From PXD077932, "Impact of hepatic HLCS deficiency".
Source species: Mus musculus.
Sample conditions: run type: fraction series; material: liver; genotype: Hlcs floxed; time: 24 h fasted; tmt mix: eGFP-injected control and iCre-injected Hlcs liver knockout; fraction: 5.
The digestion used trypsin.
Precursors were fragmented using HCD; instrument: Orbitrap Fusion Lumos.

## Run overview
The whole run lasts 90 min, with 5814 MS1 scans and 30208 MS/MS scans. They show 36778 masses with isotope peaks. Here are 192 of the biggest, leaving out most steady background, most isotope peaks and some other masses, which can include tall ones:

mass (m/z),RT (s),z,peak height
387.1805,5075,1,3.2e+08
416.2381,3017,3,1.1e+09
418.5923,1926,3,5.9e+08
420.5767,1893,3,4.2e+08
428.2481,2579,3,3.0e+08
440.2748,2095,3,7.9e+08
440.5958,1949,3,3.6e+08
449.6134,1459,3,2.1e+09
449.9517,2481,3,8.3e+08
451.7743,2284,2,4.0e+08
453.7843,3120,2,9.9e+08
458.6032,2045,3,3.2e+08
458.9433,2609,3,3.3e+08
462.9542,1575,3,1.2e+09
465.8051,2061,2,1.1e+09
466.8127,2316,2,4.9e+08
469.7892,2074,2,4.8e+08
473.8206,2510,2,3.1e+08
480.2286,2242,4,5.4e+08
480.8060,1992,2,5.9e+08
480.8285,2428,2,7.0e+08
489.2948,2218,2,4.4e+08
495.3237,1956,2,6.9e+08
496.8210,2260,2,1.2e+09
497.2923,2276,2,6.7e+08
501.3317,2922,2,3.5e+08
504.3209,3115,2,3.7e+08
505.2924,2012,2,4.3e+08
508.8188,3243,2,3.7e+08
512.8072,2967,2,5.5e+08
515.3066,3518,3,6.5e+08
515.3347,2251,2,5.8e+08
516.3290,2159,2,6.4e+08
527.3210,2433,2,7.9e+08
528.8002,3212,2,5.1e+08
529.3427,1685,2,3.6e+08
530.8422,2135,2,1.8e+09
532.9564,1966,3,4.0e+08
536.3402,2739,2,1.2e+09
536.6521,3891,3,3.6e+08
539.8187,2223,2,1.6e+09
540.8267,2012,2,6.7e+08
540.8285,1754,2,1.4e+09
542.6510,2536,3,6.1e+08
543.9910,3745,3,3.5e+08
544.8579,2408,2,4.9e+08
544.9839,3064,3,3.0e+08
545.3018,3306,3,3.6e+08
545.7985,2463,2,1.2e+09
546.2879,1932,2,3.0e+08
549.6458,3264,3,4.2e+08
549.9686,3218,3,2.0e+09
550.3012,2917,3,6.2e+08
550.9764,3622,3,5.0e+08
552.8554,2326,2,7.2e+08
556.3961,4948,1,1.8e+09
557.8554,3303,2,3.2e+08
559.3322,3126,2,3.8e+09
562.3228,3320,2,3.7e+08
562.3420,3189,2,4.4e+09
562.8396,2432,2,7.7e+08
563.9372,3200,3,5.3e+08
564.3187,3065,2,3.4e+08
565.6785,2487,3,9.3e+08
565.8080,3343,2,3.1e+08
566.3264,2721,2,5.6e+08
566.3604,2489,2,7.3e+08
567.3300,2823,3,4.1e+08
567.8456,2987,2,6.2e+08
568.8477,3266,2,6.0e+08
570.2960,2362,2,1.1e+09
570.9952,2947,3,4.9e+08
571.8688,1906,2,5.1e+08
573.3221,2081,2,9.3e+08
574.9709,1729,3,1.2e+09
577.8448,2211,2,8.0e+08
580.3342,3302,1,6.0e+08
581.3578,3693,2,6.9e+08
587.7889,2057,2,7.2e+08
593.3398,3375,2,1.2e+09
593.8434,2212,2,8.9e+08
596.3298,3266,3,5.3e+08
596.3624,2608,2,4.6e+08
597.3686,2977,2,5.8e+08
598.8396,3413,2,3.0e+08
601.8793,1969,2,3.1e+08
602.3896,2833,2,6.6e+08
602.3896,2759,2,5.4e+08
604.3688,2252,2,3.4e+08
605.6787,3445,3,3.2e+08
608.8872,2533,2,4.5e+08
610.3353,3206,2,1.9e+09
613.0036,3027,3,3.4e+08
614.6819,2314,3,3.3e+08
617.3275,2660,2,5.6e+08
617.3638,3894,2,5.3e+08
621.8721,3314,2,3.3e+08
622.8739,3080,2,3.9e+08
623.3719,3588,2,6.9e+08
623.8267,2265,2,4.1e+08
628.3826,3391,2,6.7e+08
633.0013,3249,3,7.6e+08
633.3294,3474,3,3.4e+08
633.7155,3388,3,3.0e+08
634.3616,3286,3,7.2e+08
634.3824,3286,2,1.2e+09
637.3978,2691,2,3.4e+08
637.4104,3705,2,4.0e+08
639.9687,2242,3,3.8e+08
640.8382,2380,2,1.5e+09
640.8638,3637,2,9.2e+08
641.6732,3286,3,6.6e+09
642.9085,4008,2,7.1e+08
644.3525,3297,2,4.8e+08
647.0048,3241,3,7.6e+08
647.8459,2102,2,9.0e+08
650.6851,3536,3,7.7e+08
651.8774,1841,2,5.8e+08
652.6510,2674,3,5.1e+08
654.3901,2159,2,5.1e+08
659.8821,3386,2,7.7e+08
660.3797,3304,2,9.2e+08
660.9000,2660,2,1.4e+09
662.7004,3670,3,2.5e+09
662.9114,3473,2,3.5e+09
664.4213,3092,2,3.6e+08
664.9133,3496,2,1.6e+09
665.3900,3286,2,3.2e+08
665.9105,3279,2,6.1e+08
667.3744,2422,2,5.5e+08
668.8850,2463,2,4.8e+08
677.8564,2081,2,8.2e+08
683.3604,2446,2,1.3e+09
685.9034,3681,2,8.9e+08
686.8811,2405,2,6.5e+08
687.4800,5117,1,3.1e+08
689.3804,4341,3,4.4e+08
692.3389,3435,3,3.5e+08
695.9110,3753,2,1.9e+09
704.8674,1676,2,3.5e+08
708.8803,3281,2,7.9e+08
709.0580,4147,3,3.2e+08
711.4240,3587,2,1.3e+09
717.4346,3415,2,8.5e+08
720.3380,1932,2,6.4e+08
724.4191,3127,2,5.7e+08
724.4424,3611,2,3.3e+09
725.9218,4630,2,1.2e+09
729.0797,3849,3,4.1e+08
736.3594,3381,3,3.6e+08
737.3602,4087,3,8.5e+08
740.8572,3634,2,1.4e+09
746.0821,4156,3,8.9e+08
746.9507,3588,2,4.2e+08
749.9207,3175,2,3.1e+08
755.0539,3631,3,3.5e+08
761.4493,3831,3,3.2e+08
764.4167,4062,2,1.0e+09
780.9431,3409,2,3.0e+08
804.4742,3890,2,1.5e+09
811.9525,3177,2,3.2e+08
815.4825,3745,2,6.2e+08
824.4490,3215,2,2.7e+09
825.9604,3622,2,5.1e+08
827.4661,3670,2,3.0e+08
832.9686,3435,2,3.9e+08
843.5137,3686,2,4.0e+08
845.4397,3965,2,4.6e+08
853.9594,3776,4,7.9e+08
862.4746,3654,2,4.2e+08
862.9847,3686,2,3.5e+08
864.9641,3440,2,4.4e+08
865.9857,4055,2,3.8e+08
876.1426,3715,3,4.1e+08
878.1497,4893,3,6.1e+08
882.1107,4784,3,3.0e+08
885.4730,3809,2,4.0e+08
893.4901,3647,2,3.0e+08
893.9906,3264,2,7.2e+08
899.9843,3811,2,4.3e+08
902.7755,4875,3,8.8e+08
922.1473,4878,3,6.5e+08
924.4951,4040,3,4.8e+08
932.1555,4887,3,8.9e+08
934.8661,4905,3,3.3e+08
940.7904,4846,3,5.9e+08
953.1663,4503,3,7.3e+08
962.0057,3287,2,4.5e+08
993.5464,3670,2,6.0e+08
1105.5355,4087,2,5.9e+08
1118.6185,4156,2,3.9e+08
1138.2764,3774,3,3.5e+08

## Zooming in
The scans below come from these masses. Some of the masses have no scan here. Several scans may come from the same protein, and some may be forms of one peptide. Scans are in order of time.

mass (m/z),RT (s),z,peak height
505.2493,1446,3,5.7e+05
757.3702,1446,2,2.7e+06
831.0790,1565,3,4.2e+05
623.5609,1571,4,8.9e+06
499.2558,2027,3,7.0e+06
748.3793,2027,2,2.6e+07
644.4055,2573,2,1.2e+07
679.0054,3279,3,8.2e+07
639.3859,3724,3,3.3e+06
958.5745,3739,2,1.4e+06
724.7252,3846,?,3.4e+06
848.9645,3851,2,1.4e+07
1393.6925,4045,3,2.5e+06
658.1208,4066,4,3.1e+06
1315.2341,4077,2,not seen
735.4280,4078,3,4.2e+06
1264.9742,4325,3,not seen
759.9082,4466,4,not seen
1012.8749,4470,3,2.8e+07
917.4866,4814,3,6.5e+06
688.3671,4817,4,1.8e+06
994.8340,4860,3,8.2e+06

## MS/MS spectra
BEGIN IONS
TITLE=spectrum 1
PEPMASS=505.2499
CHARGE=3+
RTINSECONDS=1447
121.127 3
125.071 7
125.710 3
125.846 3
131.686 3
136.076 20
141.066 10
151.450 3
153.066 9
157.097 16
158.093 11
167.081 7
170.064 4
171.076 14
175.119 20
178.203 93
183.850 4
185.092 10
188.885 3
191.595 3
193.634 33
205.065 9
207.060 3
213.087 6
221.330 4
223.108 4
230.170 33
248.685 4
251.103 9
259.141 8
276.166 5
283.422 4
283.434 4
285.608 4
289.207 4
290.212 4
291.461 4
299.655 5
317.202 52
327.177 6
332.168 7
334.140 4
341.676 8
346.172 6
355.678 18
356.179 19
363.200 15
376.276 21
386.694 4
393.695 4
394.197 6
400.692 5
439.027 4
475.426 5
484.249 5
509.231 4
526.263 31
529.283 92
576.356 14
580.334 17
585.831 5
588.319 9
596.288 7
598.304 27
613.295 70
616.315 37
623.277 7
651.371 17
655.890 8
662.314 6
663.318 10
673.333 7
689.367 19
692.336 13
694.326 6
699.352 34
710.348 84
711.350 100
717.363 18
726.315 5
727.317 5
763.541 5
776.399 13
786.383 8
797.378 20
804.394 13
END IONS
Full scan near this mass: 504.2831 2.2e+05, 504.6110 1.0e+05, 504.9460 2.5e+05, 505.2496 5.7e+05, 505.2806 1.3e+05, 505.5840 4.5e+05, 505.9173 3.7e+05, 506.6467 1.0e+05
Rank 1: (+229.16)-SPDSTSPSYSTR (high)
Matched peaks:
m/z 136.08: immonium Y
m/z 157.10: int(SP-28)
m/z 158.09: y1-17
m/z 167.08: int(SP-18)
m/z 175.12: y1
m/z 185.09: int(SP)
m/z 213.09: int(PD)
m/z 223.11: int(SY-28)
m/z 230.17: intact tag
m/z 251.10: int(SY)
m/z 259.14: y2-17
m/z 276.17: y2
m/z 289.21: a1
m/z 317.20: b1
m/z 346.17: y3-17
m/z 355.68: y6^2
m/z 363.20: y3
m/z 509.23: y4-17
m/z 526.26: y4
m/z 529.28: b3
m/z 588.32: a4
m/z 598.30: b4-18
m/z 613.30: y5
m/z 616.32: b4
m/z 689.37: a5
m/z 692.34: y6-18
m/z 699.35: b5-18
m/z 710.35: y6
m/z 717.36: b5
m/z 776.40: a6
m/z 786.38: b6-18
m/z 797.38: y7
m/z 804.39: b6

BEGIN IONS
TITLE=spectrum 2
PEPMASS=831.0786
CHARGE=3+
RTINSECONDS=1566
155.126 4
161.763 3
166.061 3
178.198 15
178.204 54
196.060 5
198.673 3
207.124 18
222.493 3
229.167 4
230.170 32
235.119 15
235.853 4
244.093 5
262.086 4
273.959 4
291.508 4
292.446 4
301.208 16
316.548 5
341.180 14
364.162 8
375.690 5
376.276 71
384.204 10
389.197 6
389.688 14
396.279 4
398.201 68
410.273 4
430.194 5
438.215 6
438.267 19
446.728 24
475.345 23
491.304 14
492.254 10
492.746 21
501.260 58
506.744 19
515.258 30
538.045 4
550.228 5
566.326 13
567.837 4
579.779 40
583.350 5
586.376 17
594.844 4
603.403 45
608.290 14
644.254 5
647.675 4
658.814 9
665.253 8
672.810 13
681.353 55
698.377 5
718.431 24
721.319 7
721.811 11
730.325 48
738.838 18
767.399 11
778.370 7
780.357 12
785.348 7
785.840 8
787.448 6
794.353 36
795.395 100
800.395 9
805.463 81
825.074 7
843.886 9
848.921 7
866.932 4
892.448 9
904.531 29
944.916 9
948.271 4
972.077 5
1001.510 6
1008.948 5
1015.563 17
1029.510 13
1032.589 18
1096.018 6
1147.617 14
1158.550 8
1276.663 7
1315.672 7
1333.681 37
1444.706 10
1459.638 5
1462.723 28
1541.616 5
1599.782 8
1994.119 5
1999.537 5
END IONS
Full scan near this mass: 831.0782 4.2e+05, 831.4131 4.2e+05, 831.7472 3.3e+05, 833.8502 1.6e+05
Rank 1: (+229.16)-AHQDNPHEGEDQVSDQVK(+229.16) (high)
Matched peaks:
m/z 207.12: int(PH-28)
m/z 230.17: intact tag
m/z 235.12: int(PH)
m/z 244.09: int(QD)
m/z 301.21: b1
m/z 341.18: b4^2
m/z 364.16: int(PHE)
m/z 376.28: y1
m/z 389.20: b5-18^2
m/z 389.69: b5-17^2
m/z 398.20: b5^2
m/z 410.27: a2
m/z 430.19: int(DQVS)
m/z 438.22: b6-17^2
m/z 438.27: b2
m/z 446.73: b6^2
m/z 475.35: y2
m/z 506.74: b7-17^2
m/z 515.26: b7^2
m/z 550.23: int(PHEGE)
m/z 566.33: b3
m/z 579.78: b8^2
m/z 586.38: y3-17
m/z 603.40: y3
m/z 608.29: b9^2
m/z 665.25: int(PHEGED)
m/z 672.81: b10^2
m/z 681.35: b4
m/z 718.43: y4
m/z 721.32: b11-18^2
m/z 721.81: b11-17^2
m/z 730.33: b11^2
m/z 767.40: a5
m/z 778.37: b5-17
m/z 785.35: b12-18^2
m/z 785.84: b12-17^2
m/z 787.45: y5-18
m/z 794.35: b12^2
m/z 795.40: b5
m/z 800.40: y12^2
m/z 805.46: y5
m/z 825.07: p-18^3
m/z 843.89: b13^2
m/z 848.92: y13^2
m/z 892.45: b6
m/z 904.53: y6
m/z 944.92: b15^2
m/z 1001.51: a7
m/z 1008.95: b16^2
m/z 1015.56: y7-17
m/z 1029.51: b7
m/z 1032.59: y7
m/z 1096.02: y17^2
m/z 1147.62: y8
m/z 1158.55: b8
m/z 1276.66: y9
m/z 1315.67: y10-18
m/z 1333.68: y10
m/z 1444.71: y11-18
m/z 1459.64: b11
m/z 1462.72: y11
m/z 1599.78: y12

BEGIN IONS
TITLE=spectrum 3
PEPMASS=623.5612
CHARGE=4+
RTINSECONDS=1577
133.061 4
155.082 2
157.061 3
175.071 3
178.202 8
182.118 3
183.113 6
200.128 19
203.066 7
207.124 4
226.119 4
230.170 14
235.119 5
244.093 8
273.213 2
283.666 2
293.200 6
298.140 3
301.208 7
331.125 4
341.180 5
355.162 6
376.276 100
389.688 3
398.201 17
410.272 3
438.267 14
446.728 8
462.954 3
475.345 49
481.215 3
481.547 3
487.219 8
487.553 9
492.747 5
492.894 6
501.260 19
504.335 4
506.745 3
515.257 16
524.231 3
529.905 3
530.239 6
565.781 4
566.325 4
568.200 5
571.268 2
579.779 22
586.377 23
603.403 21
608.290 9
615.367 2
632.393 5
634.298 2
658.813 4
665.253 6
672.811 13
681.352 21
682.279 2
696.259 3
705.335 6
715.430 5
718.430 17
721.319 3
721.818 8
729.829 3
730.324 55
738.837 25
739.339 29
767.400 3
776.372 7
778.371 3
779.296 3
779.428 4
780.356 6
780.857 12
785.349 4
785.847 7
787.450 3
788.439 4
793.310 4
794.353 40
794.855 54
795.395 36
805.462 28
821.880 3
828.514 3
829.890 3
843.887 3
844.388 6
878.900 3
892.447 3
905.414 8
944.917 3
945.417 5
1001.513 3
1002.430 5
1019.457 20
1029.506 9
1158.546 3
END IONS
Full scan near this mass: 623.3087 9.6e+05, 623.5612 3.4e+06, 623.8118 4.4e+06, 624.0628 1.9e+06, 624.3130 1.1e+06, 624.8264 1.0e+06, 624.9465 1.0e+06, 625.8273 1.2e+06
The same neutral mass as scan 2, at another charge and at about the same time. Recurring here: that scan's b12^2, b13^2, b15^2, y1, y2, y3, y4 and y5.
Rank 1: (+229.16)-AHQDNPHEGEDQVSDQVK(+229.16) (high)
Matched peaks:
m/z 175.07: int(SD-28)
m/z 203.07: int(SD)
m/z 207.12: int(PH-28)
m/z 230.17: intact tag
m/z 235.12: int(PH)
m/z 244.09: int(QD)
m/z 273.21: a1
m/z 283.67: b3^2
m/z 301.21: b1
m/z 331.13: int(SDQ)
m/z 341.18: b4^2
m/z 376.28: y1
m/z 389.69: b5-17^2
m/z 398.20: b5^2
m/z 410.27: a2
m/z 438.27: b2
m/z 446.73: b6^2
m/z 475.35: y2
m/z 487.22: b11^3
m/z 487.55: b11^3 isotope
m/z 506.75: b7-17^2
m/z 515.26: b7^2
m/z 529.91: b12^3
m/z 530.24: b12^3 isotope
m/z 566.33: b3
m/z 571.27: b8-17^2
m/z 579.78: b8^2
m/z 586.38: y3-17
m/z 603.40: y3
m/z 608.29: b9^2
m/z 665.25: int(PHEGED)
m/z 672.81: b10^2
m/z 681.35: b4
m/z 718.43: y4
m/z 721.32: b11-18^2
m/z 721.82: b11-17^2
m/z 730.32: b11^2
m/z 767.40: a5
m/z 778.37: b5-17
m/z 785.35: b12-18^2
m/z 785.85: b12-17^2
m/z 787.45: y5-18
m/z 788.44: y5-17
m/z 794.35: b12^2
m/z 794.86: b12^2 isotope
m/z 795.40: b5
m/z 805.46: y5
m/z 843.89: b13^2
m/z 844.39: b13^2 isotope
m/z 892.45: b6
m/z 944.92: b15^2
m/z 945.42: b15^2 isotope
m/z 1001.51: a7
m/z 1029.51: b7
m/z 1158.55: b8

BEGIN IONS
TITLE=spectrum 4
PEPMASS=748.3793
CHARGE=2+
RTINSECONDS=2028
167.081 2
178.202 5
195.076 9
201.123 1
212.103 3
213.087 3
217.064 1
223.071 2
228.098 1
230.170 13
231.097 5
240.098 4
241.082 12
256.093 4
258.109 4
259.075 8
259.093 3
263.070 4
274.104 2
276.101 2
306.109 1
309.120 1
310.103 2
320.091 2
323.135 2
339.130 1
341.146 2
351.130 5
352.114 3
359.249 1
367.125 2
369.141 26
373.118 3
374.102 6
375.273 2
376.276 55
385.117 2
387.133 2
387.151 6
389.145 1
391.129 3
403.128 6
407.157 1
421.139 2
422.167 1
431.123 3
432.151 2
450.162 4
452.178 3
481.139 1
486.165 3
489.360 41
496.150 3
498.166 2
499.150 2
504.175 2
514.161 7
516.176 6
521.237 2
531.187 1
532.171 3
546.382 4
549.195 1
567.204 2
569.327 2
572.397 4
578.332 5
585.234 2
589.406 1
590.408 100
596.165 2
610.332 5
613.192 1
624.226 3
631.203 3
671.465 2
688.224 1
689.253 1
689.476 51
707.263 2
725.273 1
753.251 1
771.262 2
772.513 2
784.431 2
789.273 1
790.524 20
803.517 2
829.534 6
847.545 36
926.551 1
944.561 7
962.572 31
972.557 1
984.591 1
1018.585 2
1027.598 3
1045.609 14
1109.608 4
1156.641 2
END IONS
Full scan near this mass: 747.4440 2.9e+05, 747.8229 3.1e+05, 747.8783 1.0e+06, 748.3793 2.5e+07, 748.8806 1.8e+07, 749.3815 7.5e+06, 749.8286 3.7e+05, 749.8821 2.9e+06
Rank 1: EEQM(+15.99)DGTVTLK(+229.16) (high)
Matched peaks:
m/z 201.12: int(TV)
m/z 230.17: intact tag
m/z 231.10: a2
m/z 240.10: int(EQ-18)
m/z 241.08: b2-18
m/z 256.09: int(DGT-18)
m/z 258.11: int(EQ)
m/z 259.09: b2
m/z 263.07: int(M(+15.99)D)
m/z 274.10: int(DGT)
m/z 276.10: int(QM(+15.99))
m/z 320.09: int(M(+15.99)DG)
m/z 359.25: y1-17
m/z 369.14: b3-18
m/z 376.28: y1
m/z 387.15: b3
m/z 391.13: int(QM(+15.99)D)
m/z 421.14: int(M(+15.99)DGT)
m/z 489.36: y2
m/z 516.18: b4-18
m/z 572.40: y3-18
m/z 590.41: y3
m/z 610.33: y9-18^2
m/z 631.20: b5-18
m/z 671.47: y4-18
m/z 688.22: b6-18
m/z 689.48: y4
m/z 772.51: y5-18
m/z 789.27: b7-18
m/z 790.52: y5
m/z 829.53: y6-18
m/z 847.55: y6
m/z 944.56: y7-18
m/z 962.57: y7
m/z 1045.61: y8-64
m/z 1109.61: y8

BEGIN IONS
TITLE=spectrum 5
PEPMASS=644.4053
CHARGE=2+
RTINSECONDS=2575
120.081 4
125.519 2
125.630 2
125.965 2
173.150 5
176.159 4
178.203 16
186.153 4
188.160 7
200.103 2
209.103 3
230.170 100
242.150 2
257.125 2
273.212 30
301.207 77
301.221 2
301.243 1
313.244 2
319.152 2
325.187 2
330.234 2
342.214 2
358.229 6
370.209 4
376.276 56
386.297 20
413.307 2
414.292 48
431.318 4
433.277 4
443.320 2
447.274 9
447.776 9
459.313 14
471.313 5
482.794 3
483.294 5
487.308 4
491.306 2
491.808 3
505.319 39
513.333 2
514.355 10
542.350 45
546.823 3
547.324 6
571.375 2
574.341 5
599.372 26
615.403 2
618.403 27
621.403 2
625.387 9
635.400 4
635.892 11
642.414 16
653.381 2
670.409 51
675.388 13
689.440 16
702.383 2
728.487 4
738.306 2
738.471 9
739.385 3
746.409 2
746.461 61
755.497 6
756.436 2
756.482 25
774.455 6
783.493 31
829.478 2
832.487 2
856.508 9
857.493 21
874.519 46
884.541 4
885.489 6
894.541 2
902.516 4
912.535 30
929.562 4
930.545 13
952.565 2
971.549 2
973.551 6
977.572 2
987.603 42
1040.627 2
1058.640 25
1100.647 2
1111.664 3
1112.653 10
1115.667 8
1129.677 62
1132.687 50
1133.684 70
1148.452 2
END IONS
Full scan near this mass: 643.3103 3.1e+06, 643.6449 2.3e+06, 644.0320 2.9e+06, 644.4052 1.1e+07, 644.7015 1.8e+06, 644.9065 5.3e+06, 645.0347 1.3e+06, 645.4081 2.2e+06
Rank 1: (+229.16)-ALGAQIEK(+229.16) (high)
Matched peaks:
m/z 200.10: int(AQ)
m/z 230.17: intact tag
m/z 242.15: int(QI)
m/z 257.13: int(GAQ)
m/z 273.21: a1
m/z 301.21: b1
m/z 370.21: int(LGAQ)
m/z 376.28: y1
m/z 386.30: a2
m/z 414.29: b2
m/z 443.32: a3
m/z 471.31: b3
m/z 487.31: y2-18
m/z 505.32: y2
m/z 514.36: a4
m/z 542.35: b4
m/z 618.40: y3
m/z 635.40: p-18^2
m/z 635.89: p-17^2
m/z 642.41: a5
m/z 653.38: b5-17
m/z 670.41: b5
m/z 746.46: y4
m/z 755.50: a6
m/z 783.49: b6
m/z 856.51: y6-18
m/z 857.49: y6-17
m/z 874.52: y6
m/z 884.54: a7
m/z 912.54: b7
m/z 987.60: y7

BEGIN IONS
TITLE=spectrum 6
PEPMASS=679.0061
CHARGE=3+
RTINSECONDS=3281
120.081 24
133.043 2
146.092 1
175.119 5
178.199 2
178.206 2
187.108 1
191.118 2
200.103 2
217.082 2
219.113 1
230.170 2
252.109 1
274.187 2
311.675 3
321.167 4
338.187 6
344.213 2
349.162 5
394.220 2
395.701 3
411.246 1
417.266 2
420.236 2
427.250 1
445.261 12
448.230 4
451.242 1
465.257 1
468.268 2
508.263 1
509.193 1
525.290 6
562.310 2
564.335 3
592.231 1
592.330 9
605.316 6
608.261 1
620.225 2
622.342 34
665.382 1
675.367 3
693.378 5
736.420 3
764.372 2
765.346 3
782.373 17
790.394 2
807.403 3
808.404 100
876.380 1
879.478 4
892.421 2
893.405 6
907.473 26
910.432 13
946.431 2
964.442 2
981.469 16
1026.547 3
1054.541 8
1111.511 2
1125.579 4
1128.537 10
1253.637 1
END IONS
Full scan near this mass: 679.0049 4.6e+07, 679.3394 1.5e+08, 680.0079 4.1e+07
Rank 1: (+229.16)-GGTFTDVFAQC(+57.02)PGGHVR (high)
Matched peaks:
m/z 120.08: immonium F
m/z 133.04: immonium C(cam)
m/z 175.12: y1
m/z 191.12: int(FA-28)
m/z 200.10: int(AQ)
m/z 217.08: int(TD)
m/z 219.11: int(FA)
m/z 230.17: intact tag
m/z 252.11: int(GGH)
m/z 274.19: y2
m/z 311.68: y6^2
m/z 344.21: b2
m/z 349.16: int(PGGH)
m/z 394.22: y3-17
m/z 411.25: y3
m/z 417.27: a3
m/z 427.25: b3-18
m/z 445.26: b3
m/z 448.23: int(PGGHV)
m/z 451.24: y4-17
m/z 468.27: y4
m/z 508.26: y5-17
m/z 525.29: y5
m/z 564.34: a4
m/z 592.33: b4
m/z 605.32: y6-17
m/z 622.34: y6
m/z 665.38: a5
m/z 675.37: b5-18
m/z 693.38: b5
m/z 765.35: y7-17
m/z 782.37: y7
m/z 790.39: b6-18
m/z 808.40: b6
m/z 879.48: a7
m/z 893.41: y8-17
m/z 907.47: b7
m/z 910.43: y8
m/z 964.44: y9-17
m/z 981.47: y9
m/z 1026.55: a8
m/z 1054.54: b8
m/z 1111.51: y10-17
m/z 1125.58: b9
m/z 1128.54: y10
m/z 1253.64: b10

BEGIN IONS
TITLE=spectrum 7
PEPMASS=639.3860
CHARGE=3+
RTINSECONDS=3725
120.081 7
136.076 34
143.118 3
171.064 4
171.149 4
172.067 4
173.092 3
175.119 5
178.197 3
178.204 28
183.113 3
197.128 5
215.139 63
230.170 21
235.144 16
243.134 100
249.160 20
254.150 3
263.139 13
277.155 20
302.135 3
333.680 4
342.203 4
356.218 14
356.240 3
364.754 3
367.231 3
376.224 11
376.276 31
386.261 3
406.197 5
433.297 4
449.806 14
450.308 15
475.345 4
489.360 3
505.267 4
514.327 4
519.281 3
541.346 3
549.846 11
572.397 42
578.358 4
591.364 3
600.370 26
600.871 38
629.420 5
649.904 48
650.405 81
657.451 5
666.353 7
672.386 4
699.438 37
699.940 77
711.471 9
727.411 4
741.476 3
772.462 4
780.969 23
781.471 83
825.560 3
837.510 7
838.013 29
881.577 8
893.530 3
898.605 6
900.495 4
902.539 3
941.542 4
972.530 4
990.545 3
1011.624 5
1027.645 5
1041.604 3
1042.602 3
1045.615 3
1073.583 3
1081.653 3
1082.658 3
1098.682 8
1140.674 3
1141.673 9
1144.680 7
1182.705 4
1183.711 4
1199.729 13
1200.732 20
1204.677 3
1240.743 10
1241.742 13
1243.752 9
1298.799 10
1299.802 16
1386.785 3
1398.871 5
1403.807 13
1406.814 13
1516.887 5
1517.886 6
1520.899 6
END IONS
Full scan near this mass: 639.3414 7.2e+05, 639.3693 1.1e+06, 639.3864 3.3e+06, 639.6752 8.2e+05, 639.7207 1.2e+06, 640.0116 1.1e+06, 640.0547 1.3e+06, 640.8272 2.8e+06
Rank 1: LEIYVVTAEGLRPVK(+229.16) (high)
Matched peaks:
m/z 136.08: immonium Y
m/z 173.09: int(TA)
m/z 197.13: int(PV)
m/z 215.14: a2
m/z 230.17: intact tag
m/z 235.14: int(YV-28)
m/z 243.13: b2
m/z 249.16: int(IY-28)
m/z 263.14: int(YV)
m/z 277.16: int(IY)
m/z 302.14: int(TAE)
m/z 356.22: b3
m/z 356.24: y4-17^2
m/z 364.75: y4^2
m/z 376.22: int(IYV)
m/z 376.28: y1
m/z 406.20: int(EIY)
m/z 449.81: y6^2
m/z 450.31: y6^2 isotope
m/z 475.35: y2
m/z 505.27: int(EIYV)
m/z 514.33: y7^2
m/z 519.28: b4
m/z 549.85: y8^2
m/z 572.40: y3
m/z 591.36: y9-18^2
m/z 600.37: y9^2
m/z 649.90: y10^2
m/z 699.44: y11^2
m/z 711.47: y4-17
m/z 772.46: y12-17^2
m/z 780.97: y12^2
m/z 837.51: y13^2
m/z 881.58: y6-17
m/z 898.61: y6
m/z 1027.65: y7
m/z 1081.65: y8-17
m/z 1082.66: y8-17 isotope
m/z 1098.68: y8
m/z 1182.71: y9-17
m/z 1183.71: y9-17 isotope
m/z 1199.73: y9
m/z 1298.80: y10
m/z 1299.80: y10 isotope

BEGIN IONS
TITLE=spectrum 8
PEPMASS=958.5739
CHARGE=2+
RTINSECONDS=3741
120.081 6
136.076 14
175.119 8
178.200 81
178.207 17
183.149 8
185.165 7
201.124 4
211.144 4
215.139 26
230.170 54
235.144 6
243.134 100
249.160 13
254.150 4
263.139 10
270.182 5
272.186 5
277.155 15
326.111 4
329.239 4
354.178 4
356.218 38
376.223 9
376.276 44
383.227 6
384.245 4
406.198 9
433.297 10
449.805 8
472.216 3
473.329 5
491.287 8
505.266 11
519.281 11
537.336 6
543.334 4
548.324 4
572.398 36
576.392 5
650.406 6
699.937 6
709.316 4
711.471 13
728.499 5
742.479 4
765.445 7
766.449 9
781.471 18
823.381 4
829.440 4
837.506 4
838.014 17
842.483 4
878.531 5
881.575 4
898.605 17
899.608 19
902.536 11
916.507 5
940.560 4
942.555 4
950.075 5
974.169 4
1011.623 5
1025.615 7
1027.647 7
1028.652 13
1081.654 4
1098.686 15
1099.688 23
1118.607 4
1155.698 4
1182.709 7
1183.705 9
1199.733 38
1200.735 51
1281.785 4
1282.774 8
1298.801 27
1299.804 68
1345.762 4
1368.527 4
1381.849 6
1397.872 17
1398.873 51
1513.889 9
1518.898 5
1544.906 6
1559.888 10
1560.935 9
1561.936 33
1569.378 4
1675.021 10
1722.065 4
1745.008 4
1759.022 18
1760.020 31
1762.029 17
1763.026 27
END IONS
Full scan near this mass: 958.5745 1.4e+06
Same neutral mass as scan 7, in a different charge state and at about the same time. Shared peaks include scan 7's y1, y3, y6, y7, y8, y9, y10 and y13^2.
Rank 1: LEIYVVTAEGLRPVK(+229.16) (high)
Matched peaks:
m/z 136.08: immonium Y
m/z 215.14: a2
m/z 230.17: intact tag
m/z 243.13: b2
m/z 356.22: b3
m/z 376.22: int(IYV)
m/z 376.28: y1
m/z 406.20: int(EIY)
m/z 491.29: a4
m/z 505.27: int(EIYV)
m/z 519.28: b4
m/z 572.40: y3
m/z 711.47: y4-17
m/z 728.50: y4
m/z 837.51: y13^2
m/z 881.58: y6-17
m/z 898.61: y6
m/z 1027.65: y7
m/z 1081.65: y8-17
m/z 1098.69: y8
m/z 1182.71: y9-17
m/z 1183.71: y9-17 isotope
m/z 1199.73: y9
m/z 1200.74: y9 isotope
m/z 1281.79: y10-17
m/z 1298.80: y10
m/z 1397.87: y11
m/z 1560.94: y12

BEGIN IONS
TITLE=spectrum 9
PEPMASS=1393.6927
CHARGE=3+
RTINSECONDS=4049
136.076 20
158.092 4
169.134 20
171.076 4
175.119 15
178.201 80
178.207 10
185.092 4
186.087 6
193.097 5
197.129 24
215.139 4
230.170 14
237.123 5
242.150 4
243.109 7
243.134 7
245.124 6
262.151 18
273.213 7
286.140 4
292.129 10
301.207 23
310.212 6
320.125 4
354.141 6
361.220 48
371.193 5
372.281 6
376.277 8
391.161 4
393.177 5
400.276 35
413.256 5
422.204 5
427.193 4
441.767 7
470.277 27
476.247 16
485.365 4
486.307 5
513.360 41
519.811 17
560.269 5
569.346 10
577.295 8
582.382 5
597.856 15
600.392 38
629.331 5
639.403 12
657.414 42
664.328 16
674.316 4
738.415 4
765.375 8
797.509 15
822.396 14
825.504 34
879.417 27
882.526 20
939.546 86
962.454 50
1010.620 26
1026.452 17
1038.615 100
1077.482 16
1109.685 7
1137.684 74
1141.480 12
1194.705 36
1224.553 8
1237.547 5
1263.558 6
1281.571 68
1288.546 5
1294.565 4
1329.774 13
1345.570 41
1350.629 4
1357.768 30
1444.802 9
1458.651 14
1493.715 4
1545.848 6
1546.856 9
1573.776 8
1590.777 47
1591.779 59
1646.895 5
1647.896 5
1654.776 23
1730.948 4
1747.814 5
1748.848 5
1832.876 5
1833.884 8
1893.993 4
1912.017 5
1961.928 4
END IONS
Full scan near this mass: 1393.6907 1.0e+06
Rank 1: (+229.16)-AVLSGPAGGVVGYSTTTYQLEGGQPVIGFDM(+15.99)GGTSTDVSR isolated at M+2 (high)
Matched peaks:
m/z 136.08: immonium Y
m/z 158.09: y1-17
m/z 169.13: int(PV-28)
m/z 175.12: y1
m/z 186.09: int(GQ)
m/z 197.13: int(PV)
m/z 215.14: int(LE-28)
m/z 230.17: intact tag
m/z 242.15: int(QL)
m/z 243.11: int(GGQ)
m/z 243.13: int(LE)
m/z 245.12: y2-17
m/z 262.15: y2
m/z 273.21: a1
m/z 292.13: int(YQ)
m/z 301.21: b1
m/z 310.21: int(PVI)
m/z 320.13: int(GFD)
m/z 361.22: y3
m/z 371.19: int(QLE)
m/z 372.28: a2
m/z 393.18: int(TYQ)
m/z 400.28: b2
m/z 476.25: y4
m/z 485.37: a3
m/z 513.36: b3
m/z 560.27: y5-17
m/z 577.30: y5
m/z 582.38: b4-18
m/z 600.39: b4
m/z 629.33: int(PVIGFD)
m/z 639.40: b5-18
m/z 657.41: b5
m/z 664.33: y6
m/z 765.38: y7
m/z 797.51: a7
m/z 822.40: y8
m/z 825.50: b7
m/z 879.42: y9
m/z 882.53: b8
m/z 939.55: b9
m/z 962.45: y10-64
m/z 1010.62: a10
m/z 1026.45: y10
m/z 1038.62: b10
m/z 1077.48: y11-64
m/z 1109.69: a11
m/z 1137.68: b11
m/z 1141.48: y11
m/z 1194.71: b12
m/z 1224.55: y12-64
m/z 1281.57: y13-64
m/z 1288.55: y12
m/z 1329.77: a13
m/z 1345.57: y13
m/z 1357.77: b13
m/z 1444.80: b14
m/z 1458.65: y14
m/z 1493.72: y15-64
m/z 1545.85: b15
m/z 1546.86: b15 isotope
m/z 1590.78: y16-64
m/z 1591.78: y16-64 isotope
m/z 1646.90: b16
m/z 1647.90: b16 isotope
m/z 1654.78: y16
m/z 1832.88: y19-64
m/z 1833.88: y19-64 isotope
m/z 1961.93: y20-64

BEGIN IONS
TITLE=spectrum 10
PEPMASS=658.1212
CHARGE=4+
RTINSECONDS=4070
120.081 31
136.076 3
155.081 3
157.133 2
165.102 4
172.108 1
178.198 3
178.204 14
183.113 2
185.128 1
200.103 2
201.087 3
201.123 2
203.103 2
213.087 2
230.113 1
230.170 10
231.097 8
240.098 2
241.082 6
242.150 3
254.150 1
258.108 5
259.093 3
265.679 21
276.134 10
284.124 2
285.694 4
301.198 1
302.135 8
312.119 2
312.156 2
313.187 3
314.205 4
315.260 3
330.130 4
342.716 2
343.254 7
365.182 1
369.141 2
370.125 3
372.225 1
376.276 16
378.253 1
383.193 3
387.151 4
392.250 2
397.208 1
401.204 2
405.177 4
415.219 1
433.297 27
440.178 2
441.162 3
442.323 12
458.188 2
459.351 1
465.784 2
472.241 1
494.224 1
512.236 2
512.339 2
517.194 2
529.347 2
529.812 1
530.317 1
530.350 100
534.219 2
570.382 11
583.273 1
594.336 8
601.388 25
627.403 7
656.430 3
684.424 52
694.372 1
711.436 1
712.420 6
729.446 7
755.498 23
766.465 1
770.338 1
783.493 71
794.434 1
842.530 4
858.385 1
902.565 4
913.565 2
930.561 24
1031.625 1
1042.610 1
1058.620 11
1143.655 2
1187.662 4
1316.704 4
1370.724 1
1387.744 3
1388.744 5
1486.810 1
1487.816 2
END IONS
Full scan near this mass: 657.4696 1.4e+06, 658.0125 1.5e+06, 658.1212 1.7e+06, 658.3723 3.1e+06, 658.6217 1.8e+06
Rank 1: (+229.16)-LVQGGVFQEEAVTEALQAPGK(+229.16) (high)
Matched peaks:
m/z 120.08: immonium F
m/z 155.08: int(PG)
m/z 157.13: int(AL-28)
m/z 172.11: int(QA-28)
m/z 183.11: int(VT-18)
m/z 185.13: int(AL)
m/z 200.10: int(QA)
m/z 201.09: int(EA)
m/z 201.12: int(VT)
m/z 203.10: int(TE-28)
m/z 213.09: int(TE-18)
m/z 230.11: int(QE-28)
m/z 230.17: intact tag
m/z 231.10: int(TE)
m/z 240.10: int(QE-18)
m/z 241.08: int(EE-18)
m/z 242.15: int(LQ)
m/z 258.11: int(QE)
m/z 259.09: int(EE)
m/z 265.68: y3^2
m/z 276.13: int(FQ)
m/z 284.12: int(TEA-18)
m/z 301.20: y4^2
m/z 302.14: int(TEA)
m/z 312.12: int(EEA-18)
m/z 313.19: int(ALQ)
m/z 315.26: a1
m/z 330.13: int(EEA)
m/z 343.25: b1
m/z 369.14: int(QEE-18)
m/z 376.28: y1
m/z 387.15: int(QEE)
m/z 401.20: int(EAVT)
m/z 405.18: int(FQE)
m/z 415.22: int(TEAL)
m/z 433.30: y2
m/z 442.32: b2
m/z 458.19: int(QEEA)
m/z 512.34: y3-18
m/z 530.35: y3
m/z 534.22: int(FQEE)
m/z 570.38: b3
m/z 601.39: y4
m/z 627.40: b4
m/z 656.43: a5
m/z 684.42: b5
m/z 712.42: y5-17
m/z 729.45: y5
m/z 755.50: a6
m/z 766.47: b6-17
m/z 783.49: b6
m/z 842.53: y6
m/z 902.57: a7
m/z 913.57: y7
m/z 930.56: b7
m/z 1042.61: y8
m/z 1058.62: b8
m/z 1143.66: y9
m/z 1187.66: b9
m/z 1316.70: b10
m/z 1370.72: b11-17
m/z 1387.74: b11
m/z 1486.81: b12
m/z 1487.82: b12 isotope

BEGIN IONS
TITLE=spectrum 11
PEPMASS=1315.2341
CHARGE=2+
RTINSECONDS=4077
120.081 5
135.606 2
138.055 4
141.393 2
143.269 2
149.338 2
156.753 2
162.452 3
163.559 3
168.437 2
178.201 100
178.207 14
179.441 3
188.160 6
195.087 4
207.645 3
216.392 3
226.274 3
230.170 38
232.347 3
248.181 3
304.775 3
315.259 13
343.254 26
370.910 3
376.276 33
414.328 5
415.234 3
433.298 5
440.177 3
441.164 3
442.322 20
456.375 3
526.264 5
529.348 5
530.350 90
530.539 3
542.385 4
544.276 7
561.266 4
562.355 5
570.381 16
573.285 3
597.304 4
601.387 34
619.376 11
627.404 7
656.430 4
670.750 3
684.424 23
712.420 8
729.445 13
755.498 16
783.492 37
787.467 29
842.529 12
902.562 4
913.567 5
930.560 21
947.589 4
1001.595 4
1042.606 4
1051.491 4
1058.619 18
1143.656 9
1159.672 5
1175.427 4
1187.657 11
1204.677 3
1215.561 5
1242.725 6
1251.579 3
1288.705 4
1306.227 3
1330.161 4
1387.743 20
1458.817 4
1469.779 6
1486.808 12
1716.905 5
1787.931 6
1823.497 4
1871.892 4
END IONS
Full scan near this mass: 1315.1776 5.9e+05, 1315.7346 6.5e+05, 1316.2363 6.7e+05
The same neutral mass as scan 10, in a different charge state and at about the same time. Shared peaks include scan 10's y2, y3, y4, y5, y6, y7, y8 and y9.
Rank 1: (+229.16)-LVQGGVFQEEAVTEALQAPGK(+229.16) (high)
Matched peaks:
m/z 120.08: immonium F
m/z 230.17: intact tag
m/z 315.26: a1
m/z 343.25: b1
m/z 376.28: y1
m/z 414.33: a2
m/z 433.30: y2
m/z 442.32: b2
m/z 530.35: y3
m/z 542.39: a3
m/z 570.38: b3
m/z 601.39: y4
m/z 627.40: b4
m/z 656.43: a5
m/z 684.42: b5
m/z 712.42: y5-17
m/z 729.45: y5
m/z 755.50: a6
m/z 783.49: b6
m/z 842.53: y6
m/z 902.56: a7
m/z 913.57: y7
m/z 930.56: b7
m/z 1042.61: y8
m/z 1058.62: b8
m/z 1143.66: y9
m/z 1159.67: a9
m/z 1187.66: b9
m/z 1242.73: y10
m/z 1306.23: p-18^2
m/z 1387.74: b11
m/z 1458.82: a12
m/z 1469.78: b12-17
m/z 1486.81: b12
m/z 1716.91: b14
m/z 1787.93: b15

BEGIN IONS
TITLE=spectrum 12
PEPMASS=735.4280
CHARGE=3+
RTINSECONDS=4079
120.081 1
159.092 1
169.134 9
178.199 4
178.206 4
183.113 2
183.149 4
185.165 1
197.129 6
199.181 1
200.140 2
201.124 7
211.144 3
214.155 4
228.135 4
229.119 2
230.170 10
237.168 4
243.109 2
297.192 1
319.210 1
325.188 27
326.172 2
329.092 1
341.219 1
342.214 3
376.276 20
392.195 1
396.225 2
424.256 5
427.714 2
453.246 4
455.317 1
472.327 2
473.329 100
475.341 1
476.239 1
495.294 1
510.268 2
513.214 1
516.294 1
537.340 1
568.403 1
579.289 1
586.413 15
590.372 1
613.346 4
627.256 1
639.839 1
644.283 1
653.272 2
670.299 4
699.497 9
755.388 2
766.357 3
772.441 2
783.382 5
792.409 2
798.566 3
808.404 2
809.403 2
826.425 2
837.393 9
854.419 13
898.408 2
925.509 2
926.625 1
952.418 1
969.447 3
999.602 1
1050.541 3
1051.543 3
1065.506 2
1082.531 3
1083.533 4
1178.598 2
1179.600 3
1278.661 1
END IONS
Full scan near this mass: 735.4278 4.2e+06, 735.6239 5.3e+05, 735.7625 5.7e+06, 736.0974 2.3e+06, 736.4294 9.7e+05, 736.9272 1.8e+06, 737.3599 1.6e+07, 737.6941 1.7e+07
Rank 1: DIPLNQGC(+57.02)LAPVQVIIPK(+229.16) (high)
Matched peaks:
m/z 169.13: int(PV-28)
m/z 183.15: int(IP-28)
m/z 197.13: int(PV)
m/z 200.14: int(LN-28)
m/z 201.12: a2
m/z 211.14: int(IP)
m/z 228.14: int(LN)
m/z 229.12: b2
m/z 230.17: intact tag
m/z 237.17: y2^2
m/z 243.11: int(NQ)
m/z 325.19: int(PLN)
m/z 326.17: b3
m/z 341.22: int(QVI)
m/z 376.28: y1
m/z 396.23: int(APVQ)
m/z 424.26: int(PVQV)
m/z 453.25: int(PLNQ)
m/z 455.32: y2-18
m/z 473.33: y2
m/z 510.27: int(PLNQG)
m/z 537.34: int(PVQVI)
m/z 568.40: y3-18
m/z 586.41: y3
m/z 670.30: int(PLNQGC(+57.02))
m/z 699.50: y4
m/z 798.57: y5
m/z 898.41: b8
m/z 926.63: y6
m/z 1065.51: b10-17
m/z 1082.53: b10
m/z 1083.53: b10 isotope
m/z 1278.66: b12

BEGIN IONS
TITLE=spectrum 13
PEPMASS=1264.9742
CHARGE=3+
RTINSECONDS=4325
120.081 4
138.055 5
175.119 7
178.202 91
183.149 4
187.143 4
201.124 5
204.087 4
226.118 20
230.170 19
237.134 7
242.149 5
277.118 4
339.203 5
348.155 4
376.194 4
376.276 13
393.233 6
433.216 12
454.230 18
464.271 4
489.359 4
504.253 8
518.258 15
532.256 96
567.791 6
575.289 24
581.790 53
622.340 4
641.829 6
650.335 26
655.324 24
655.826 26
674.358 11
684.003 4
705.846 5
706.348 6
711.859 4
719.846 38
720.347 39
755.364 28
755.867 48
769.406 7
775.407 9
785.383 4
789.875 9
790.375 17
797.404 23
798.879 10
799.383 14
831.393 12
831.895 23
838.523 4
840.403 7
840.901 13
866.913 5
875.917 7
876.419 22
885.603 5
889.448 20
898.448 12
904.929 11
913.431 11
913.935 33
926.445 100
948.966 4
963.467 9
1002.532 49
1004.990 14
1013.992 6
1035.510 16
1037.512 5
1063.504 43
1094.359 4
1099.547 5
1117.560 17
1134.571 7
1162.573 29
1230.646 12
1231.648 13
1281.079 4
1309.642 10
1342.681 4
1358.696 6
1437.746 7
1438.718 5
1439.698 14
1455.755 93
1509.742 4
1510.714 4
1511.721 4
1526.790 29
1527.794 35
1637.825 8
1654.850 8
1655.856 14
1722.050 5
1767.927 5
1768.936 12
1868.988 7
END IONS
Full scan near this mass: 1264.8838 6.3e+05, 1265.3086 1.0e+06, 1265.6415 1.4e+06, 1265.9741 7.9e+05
Rank 1: (+229.16)-YAGEFEHVFEASTAGVTLQAPQLDINTVAAGGGSR (high)
Matched peaks:
m/z 120.08: immonium F
m/z 175.12: y1
m/z 201.12: int(VT)
m/z 226.12: int(PQ)
m/z 230.17: intact tag
m/z 237.13: int(HV)
m/z 242.15: int(LQ)
m/z 277.12: int(EF)
m/z 339.20: int(PQL)
m/z 348.16: int(FEA)
m/z 376.19: y4
m/z 393.23: b1
m/z 433.22: y5
m/z 454.23: int(PQLD)
m/z 464.27: b2
m/z 504.25: y6
m/z 532.26: b7^2
m/z 575.29: y7
m/z 581.79: b8^2
m/z 622.34: a4
m/z 650.34: b4
m/z 655.32: b9^2
m/z 655.83: b9^2 isotope
m/z 674.36: y8
m/z 719.85: b10^2
m/z 720.35: b10^2 isotope
m/z 755.36: b11^2
m/z 755.87: b11^2 isotope
m/z 769.41: a5
m/z 775.41: y9
m/z 789.88: b12-18^2
m/z 790.38: b12-18^2 isotope
m/z 797.40: b5
m/z 798.88: b12^2
m/z 799.38: b12^2 isotope
m/z 840.40: b13-18^2
m/z 840.90: b13-18^2 isotope
m/z 875.92: b14-18^2
m/z 889.45: y10
m/z 898.45: a6
m/z 913.43: b15^2
m/z 926.45: b6
m/z 1002.53: y11
m/z 1035.51: a7
m/z 1063.50: b7
m/z 1099.55: y12-18
m/z 1117.56: y12
m/z 1134.57: a8
m/z 1162.57: b8
m/z 1230.65: y13
m/z 1231.65: y13 isotope
m/z 1309.64: b9
m/z 1358.70: y14
m/z 1437.75: y15-18
m/z 1438.72: y15-17
m/z 1455.76: y15
m/z 1526.79: y16
m/z 1527.79: y16 isotope
m/z 1637.83: y17-17
m/z 1654.85: y17
m/z 1655.86: y17 isotope
m/z 1767.93: y18
m/z 1868.99: y19

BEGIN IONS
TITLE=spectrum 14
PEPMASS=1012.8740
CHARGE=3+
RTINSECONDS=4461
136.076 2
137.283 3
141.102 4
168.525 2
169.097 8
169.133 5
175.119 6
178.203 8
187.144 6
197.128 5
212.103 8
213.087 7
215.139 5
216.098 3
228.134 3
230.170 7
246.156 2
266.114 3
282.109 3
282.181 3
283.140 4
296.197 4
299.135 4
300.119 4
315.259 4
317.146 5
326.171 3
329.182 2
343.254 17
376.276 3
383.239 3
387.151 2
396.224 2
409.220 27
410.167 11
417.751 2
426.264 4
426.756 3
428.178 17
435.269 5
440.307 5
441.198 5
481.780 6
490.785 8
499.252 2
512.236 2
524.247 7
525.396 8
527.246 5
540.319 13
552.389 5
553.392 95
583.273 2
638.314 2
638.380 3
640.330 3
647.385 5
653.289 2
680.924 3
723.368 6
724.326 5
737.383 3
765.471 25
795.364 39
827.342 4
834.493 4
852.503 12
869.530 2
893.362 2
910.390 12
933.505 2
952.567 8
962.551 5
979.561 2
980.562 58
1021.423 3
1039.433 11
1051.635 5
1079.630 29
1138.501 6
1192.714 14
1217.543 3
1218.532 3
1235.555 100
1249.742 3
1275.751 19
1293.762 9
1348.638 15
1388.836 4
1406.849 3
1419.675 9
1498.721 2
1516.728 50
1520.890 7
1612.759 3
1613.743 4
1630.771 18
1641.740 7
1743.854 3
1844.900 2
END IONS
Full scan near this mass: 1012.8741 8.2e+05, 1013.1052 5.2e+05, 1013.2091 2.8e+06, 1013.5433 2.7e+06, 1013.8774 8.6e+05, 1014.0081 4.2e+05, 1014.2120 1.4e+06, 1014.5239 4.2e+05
Rank 1: (+229.16)-LPIPDSQVLTINPALPVEDAAEDYAR (high)
Matched peaks:
m/z 136.08: immonium Y
m/z 141.10: int(PA-28)
m/z 169.10: int(PA)
m/z 169.13: int(PV-28)
m/z 175.12: y1
m/z 187.14: int(LT-28)
m/z 197.13: int(PV)
m/z 212.10: int(NP)
m/z 213.09: int(PD)
m/z 215.14: int(LT)
m/z 216.10: int(SQ)
m/z 228.13: int(QV)
m/z 230.17: intact tag
m/z 246.16: y2
m/z 282.11: int(PDS-18)
m/z 282.18: int(PAL)
m/z 283.14: int(NPA)
m/z 300.12: int(PDS)
m/z 315.26: a1
m/z 326.17: int(IPD)
m/z 329.18: int(TIN)
m/z 343.25: b1
m/z 387.15: int(EDAA)
m/z 396.22: int(INPA)
m/z 409.22: y3
m/z 428.18: int(PDSQ)
m/z 440.31: b2
m/z 441.20: int(PVED)
m/z 512.24: int(PVEDA)
m/z 524.25: y4
m/z 525.40: a3
m/z 527.25: int(PDSQV)
m/z 553.39: b3
m/z 583.27: int(PVEDAA)
m/z 638.31: int(PIPDSQ)
m/z 640.33: int(PDSQVL)
m/z 653.29: y5
m/z 724.33: y6
m/z 765.47: b5
m/z 795.36: y7
m/z 834.49: b6-18
m/z 852.50: b6
m/z 893.36: y8-17
m/z 910.39: y8
m/z 952.57: a7
m/z 962.55: b7-18
m/z 980.56: b7
m/z 1021.42: y9-18
m/z 1039.43: y9
m/z 1051.64: a8
m/z 1079.63: b8
m/z 1138.50: y10
m/z 1192.71: b9
m/z 1217.54: y11-18
m/z 1218.53: y11-17
m/z 1235.56: y11
m/z 1275.75: b10-18
m/z 1293.76: b10
m/z 1348.64: y12
m/z 1388.84: b11-18
m/z 1406.85: b11
m/z 1419.68: y13
m/z 1498.72: y14-18
m/z 1516.73: y14
m/z 1520.89: b12
m/z 1612.76: y15-18
m/z 1613.74: y15-17
m/z 1630.77: y15
m/z 1743.85: y16
m/z 1844.90: y17

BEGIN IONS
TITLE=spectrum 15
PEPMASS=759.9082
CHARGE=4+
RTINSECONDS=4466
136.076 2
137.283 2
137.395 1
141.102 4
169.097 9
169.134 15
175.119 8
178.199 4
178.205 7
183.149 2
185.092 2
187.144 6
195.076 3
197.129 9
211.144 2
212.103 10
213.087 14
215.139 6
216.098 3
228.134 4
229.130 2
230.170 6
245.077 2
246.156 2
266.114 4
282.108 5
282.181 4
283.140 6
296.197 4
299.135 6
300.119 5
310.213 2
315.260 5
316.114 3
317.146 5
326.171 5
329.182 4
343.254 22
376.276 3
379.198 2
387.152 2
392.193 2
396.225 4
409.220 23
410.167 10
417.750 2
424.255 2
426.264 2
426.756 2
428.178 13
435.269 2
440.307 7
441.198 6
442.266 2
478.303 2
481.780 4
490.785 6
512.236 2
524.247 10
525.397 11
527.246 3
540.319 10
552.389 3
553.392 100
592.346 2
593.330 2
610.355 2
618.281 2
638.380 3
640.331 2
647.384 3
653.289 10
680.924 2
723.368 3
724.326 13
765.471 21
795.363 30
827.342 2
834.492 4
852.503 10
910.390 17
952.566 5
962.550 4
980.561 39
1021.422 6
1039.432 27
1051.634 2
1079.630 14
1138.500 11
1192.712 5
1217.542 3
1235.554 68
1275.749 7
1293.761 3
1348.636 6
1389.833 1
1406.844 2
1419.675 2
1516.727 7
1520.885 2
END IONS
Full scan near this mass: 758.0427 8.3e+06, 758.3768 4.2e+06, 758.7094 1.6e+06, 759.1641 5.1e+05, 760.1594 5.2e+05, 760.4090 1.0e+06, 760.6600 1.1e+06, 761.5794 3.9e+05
Same neutral mass as scan 14, in a different charge state and at about the same time. The peaks in common include that scan's y7, y8, y9, y10, y11, y12, y13 and y14.
Rank 1: (+229.16)-LPIPDSQVLTINPALPVEDAAEDYAR (high)
Matched peaks:
m/z 136.08: immonium Y
m/z 141.10: int(PA-28)
m/z 169.10: int(PA)
m/z 169.13: int(PV-28)
m/z 175.12: y1
m/z 183.15: int(PI-28)
m/z 185.09: int(PD-28)
m/z 187.14: int(LT-28)
m/z 197.13: int(PV)
m/z 211.14: int(PI)
m/z 212.10: int(NP)
m/z 213.09: int(PD)
m/z 215.14: int(LT)
m/z 216.10: int(SQ)
m/z 228.13: int(QV)
m/z 229.13: y2-17
m/z 230.17: intact tag
m/z 245.08: int(ED)
m/z 246.16: y2
m/z 282.11: int(PDS-18)
m/z 282.18: int(PAL)
m/z 283.14: int(NPA)
m/z 300.12: int(PDS)
m/z 310.21: int(LPV)
m/z 315.26: a1
m/z 316.11: int(EDA)
m/z 326.17: int(IPD)
m/z 329.18: int(TIN)
m/z 343.25: b1
m/z 387.15: int(EDAA)
m/z 392.19: y3-17
m/z 396.23: int(INPA)
m/z 409.22: y3
m/z 428.18: int(PDSQ)
m/z 440.31: b2
m/z 441.20: int(PVED)
m/z 442.27: int(QVLT)
m/z 478.30: int(PALPV)
m/z 512.24: int(PVEDA)
m/z 524.25: y4
m/z 525.40: a3
m/z 527.25: int(PDSQV)
m/z 553.39: b3
m/z 618.28: y11^2
m/z 640.33: int(PDSQVL)
m/z 653.29: y5
m/z 724.33: y6
m/z 765.47: b5
m/z 795.36: y7
m/z 834.49: b6-18
m/z 852.50: b6
m/z 910.39: y8
m/z 952.57: a7
m/z 962.55: b7-18
m/z 980.56: b7
m/z 1021.42: y9-18
m/z 1039.43: y9
m/z 1051.63: a8
m/z 1079.63: b8
m/z 1138.50: y10
m/z 1192.71: b9
m/z 1217.54: y11-18
m/z 1235.55: y11
m/z 1275.75: b10-18
m/z 1293.76: b10
m/z 1348.64: y12
m/z 1406.84: b11
m/z 1419.68: y13
m/z 1516.73: y14
m/z 1520.89: b12

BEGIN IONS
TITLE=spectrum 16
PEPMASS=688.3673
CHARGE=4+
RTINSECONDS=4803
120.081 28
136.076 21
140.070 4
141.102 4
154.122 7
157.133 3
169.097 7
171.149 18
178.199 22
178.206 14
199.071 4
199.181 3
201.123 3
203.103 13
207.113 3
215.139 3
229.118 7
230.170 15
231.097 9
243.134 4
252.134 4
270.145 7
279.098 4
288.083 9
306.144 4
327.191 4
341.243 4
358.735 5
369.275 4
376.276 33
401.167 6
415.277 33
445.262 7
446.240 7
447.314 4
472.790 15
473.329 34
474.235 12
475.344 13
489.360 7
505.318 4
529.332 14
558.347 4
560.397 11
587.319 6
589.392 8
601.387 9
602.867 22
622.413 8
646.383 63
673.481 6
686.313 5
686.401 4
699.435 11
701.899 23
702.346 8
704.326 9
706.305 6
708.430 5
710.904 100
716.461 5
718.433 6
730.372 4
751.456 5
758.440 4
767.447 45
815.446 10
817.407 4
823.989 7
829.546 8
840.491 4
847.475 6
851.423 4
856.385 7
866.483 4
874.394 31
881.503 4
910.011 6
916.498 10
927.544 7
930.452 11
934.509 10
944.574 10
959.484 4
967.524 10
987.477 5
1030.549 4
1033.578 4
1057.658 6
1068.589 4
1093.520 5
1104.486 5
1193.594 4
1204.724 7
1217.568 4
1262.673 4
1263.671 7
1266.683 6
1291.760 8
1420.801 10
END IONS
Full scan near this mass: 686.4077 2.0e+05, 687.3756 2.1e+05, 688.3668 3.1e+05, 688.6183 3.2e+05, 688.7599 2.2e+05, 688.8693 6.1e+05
Rank 1: TEPATGFIDGDLIESFLDISRPK(+229.16) (high)
Matched peaks:
m/z 120.08: immonium F
m/z 141.10: int(PA-28)
m/z 169.10: int(PA)
m/z 201.12: int(IS)
m/z 203.10: a2
m/z 215.14: int(IE-28)
m/z 229.12: int(ID)
m/z 230.17: intact tag
m/z 231.10: b2
m/z 243.13: int(IE)
m/z 252.13: int(PAT-18)
m/z 270.15: int(PAT)
m/z 288.08: int(DGD)
m/z 306.14: int(TGF)
m/z 358.74: y4^2
m/z 376.28: y1
m/z 401.17: int(IDGD)
m/z 415.28: y5^2
m/z 472.79: y6^2
m/z 473.33: y2
m/z 474.24: int(PATGF)
m/z 529.33: y7^2
m/z 587.32: int(PATGFI)
m/z 602.87: y8^2
m/z 646.38: y9^2
m/z 686.31: b7-18
m/z 699.44: y4-17
m/z 701.90: y10-18^2
m/z 704.33: b7
m/z 710.90: y10^2
m/z 716.46: y4
m/z 758.44: y11-18^2
m/z 767.45: y11^2
m/z 817.41: b8
m/z 823.99: y12^2
m/z 829.55: y5
m/z 881.50: y13^2
m/z 910.01: y14^2
m/z 927.54: y6-17
m/z 944.57: y6
m/z 967.52: y15^2
m/z 1057.66: y7
m/z 1104.49: b11
m/z 1204.72: y8
m/z 1217.57: b12
m/z 1291.76: y9
m/z 1420.80: y10

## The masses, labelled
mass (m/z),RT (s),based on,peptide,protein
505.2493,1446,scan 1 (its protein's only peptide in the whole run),(+229.16)-SPDSTSPSYSTR,Trappc12 (rests on one peptide)
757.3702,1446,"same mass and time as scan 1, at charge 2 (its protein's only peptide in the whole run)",(+229.16)-SPDSTSPSYSTR,Trappc12 (rests on one peptide)
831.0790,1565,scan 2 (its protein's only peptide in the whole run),(+229.16)-AHQDNPHEGEDQVSDQVK(+229.16),Mlx (rests on one peptide)
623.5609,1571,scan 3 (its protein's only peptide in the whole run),(+229.16)-AHQDNPHEGEDQVSDQVK(+229.16),Mlx (rests on one peptide)
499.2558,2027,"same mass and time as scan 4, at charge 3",EEQM(+15.99)DGTVTLK(+229.16),Ddb1
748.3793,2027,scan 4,EEQM(+15.99)DGTVTLK(+229.16),Ddb1
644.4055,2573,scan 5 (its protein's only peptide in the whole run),(+229.16)-ALGAQIEK(+229.16),Sde2 (rests on one peptide)
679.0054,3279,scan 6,(+229.16)-GGTFTDVFAQC(+57.02)PGGHVR,Oplah
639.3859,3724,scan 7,LEIYVVTAEGLRPVK(+229.16),Ddb1
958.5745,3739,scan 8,LEIYVVTAEGLRPVK(+229.16),Ddb1
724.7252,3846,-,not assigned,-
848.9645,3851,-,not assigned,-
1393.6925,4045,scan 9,(+229.16)-AVLSGPAGGVVGYSTTTYQLEGGQPVIGFDM(+15.99)GGTSTDVSR isolated at M+2,Oplah
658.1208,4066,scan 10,(+229.16)-LVQGGVFQEEAVTEALQAPGK(+229.16),Oplah
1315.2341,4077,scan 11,(+229.16)-LVQGGVFQEEAVTEALQAPGK(+229.16),Oplah
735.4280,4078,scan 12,DIPLNQGC(+57.02)LAPVQVIIPK(+229.16),Oplah
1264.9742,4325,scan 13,(+229.16)-YAGEFEHVFEASTAGVTLQAPQLDINTVAAGGGSR,Oplah
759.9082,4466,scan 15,(+229.16)-LPIPDSQVLTINPALPVEDAAEDYAR,Pgls
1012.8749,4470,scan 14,(+229.16)-LPIPDSQVLTINPALPVEDAAEDYAR,Pgls
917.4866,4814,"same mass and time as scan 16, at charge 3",TEPATGFIDGDLIESFLDISRPK(+229.16),Ddb1
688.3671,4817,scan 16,TEPATGFIDGDLIESFLDISRPK(+229.16),Ddb1
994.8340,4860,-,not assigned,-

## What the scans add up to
- Scans 4, 7, 8 and 16: 3 peptides of DNA damage-binding protein 1 (Ddb1, Q3U1J4). These scans cover residues 39-53, 288-298 and 1082-1104 of its 1140 residues.
- Scans 6, 9, 10, 11, 12 and 13: 5 peptides of 5-oxoprolinase (Oplah, Q8K010). These scans cover residues 15-31, 285-359, 886-906 and 1046-1063 of its 1288 residues.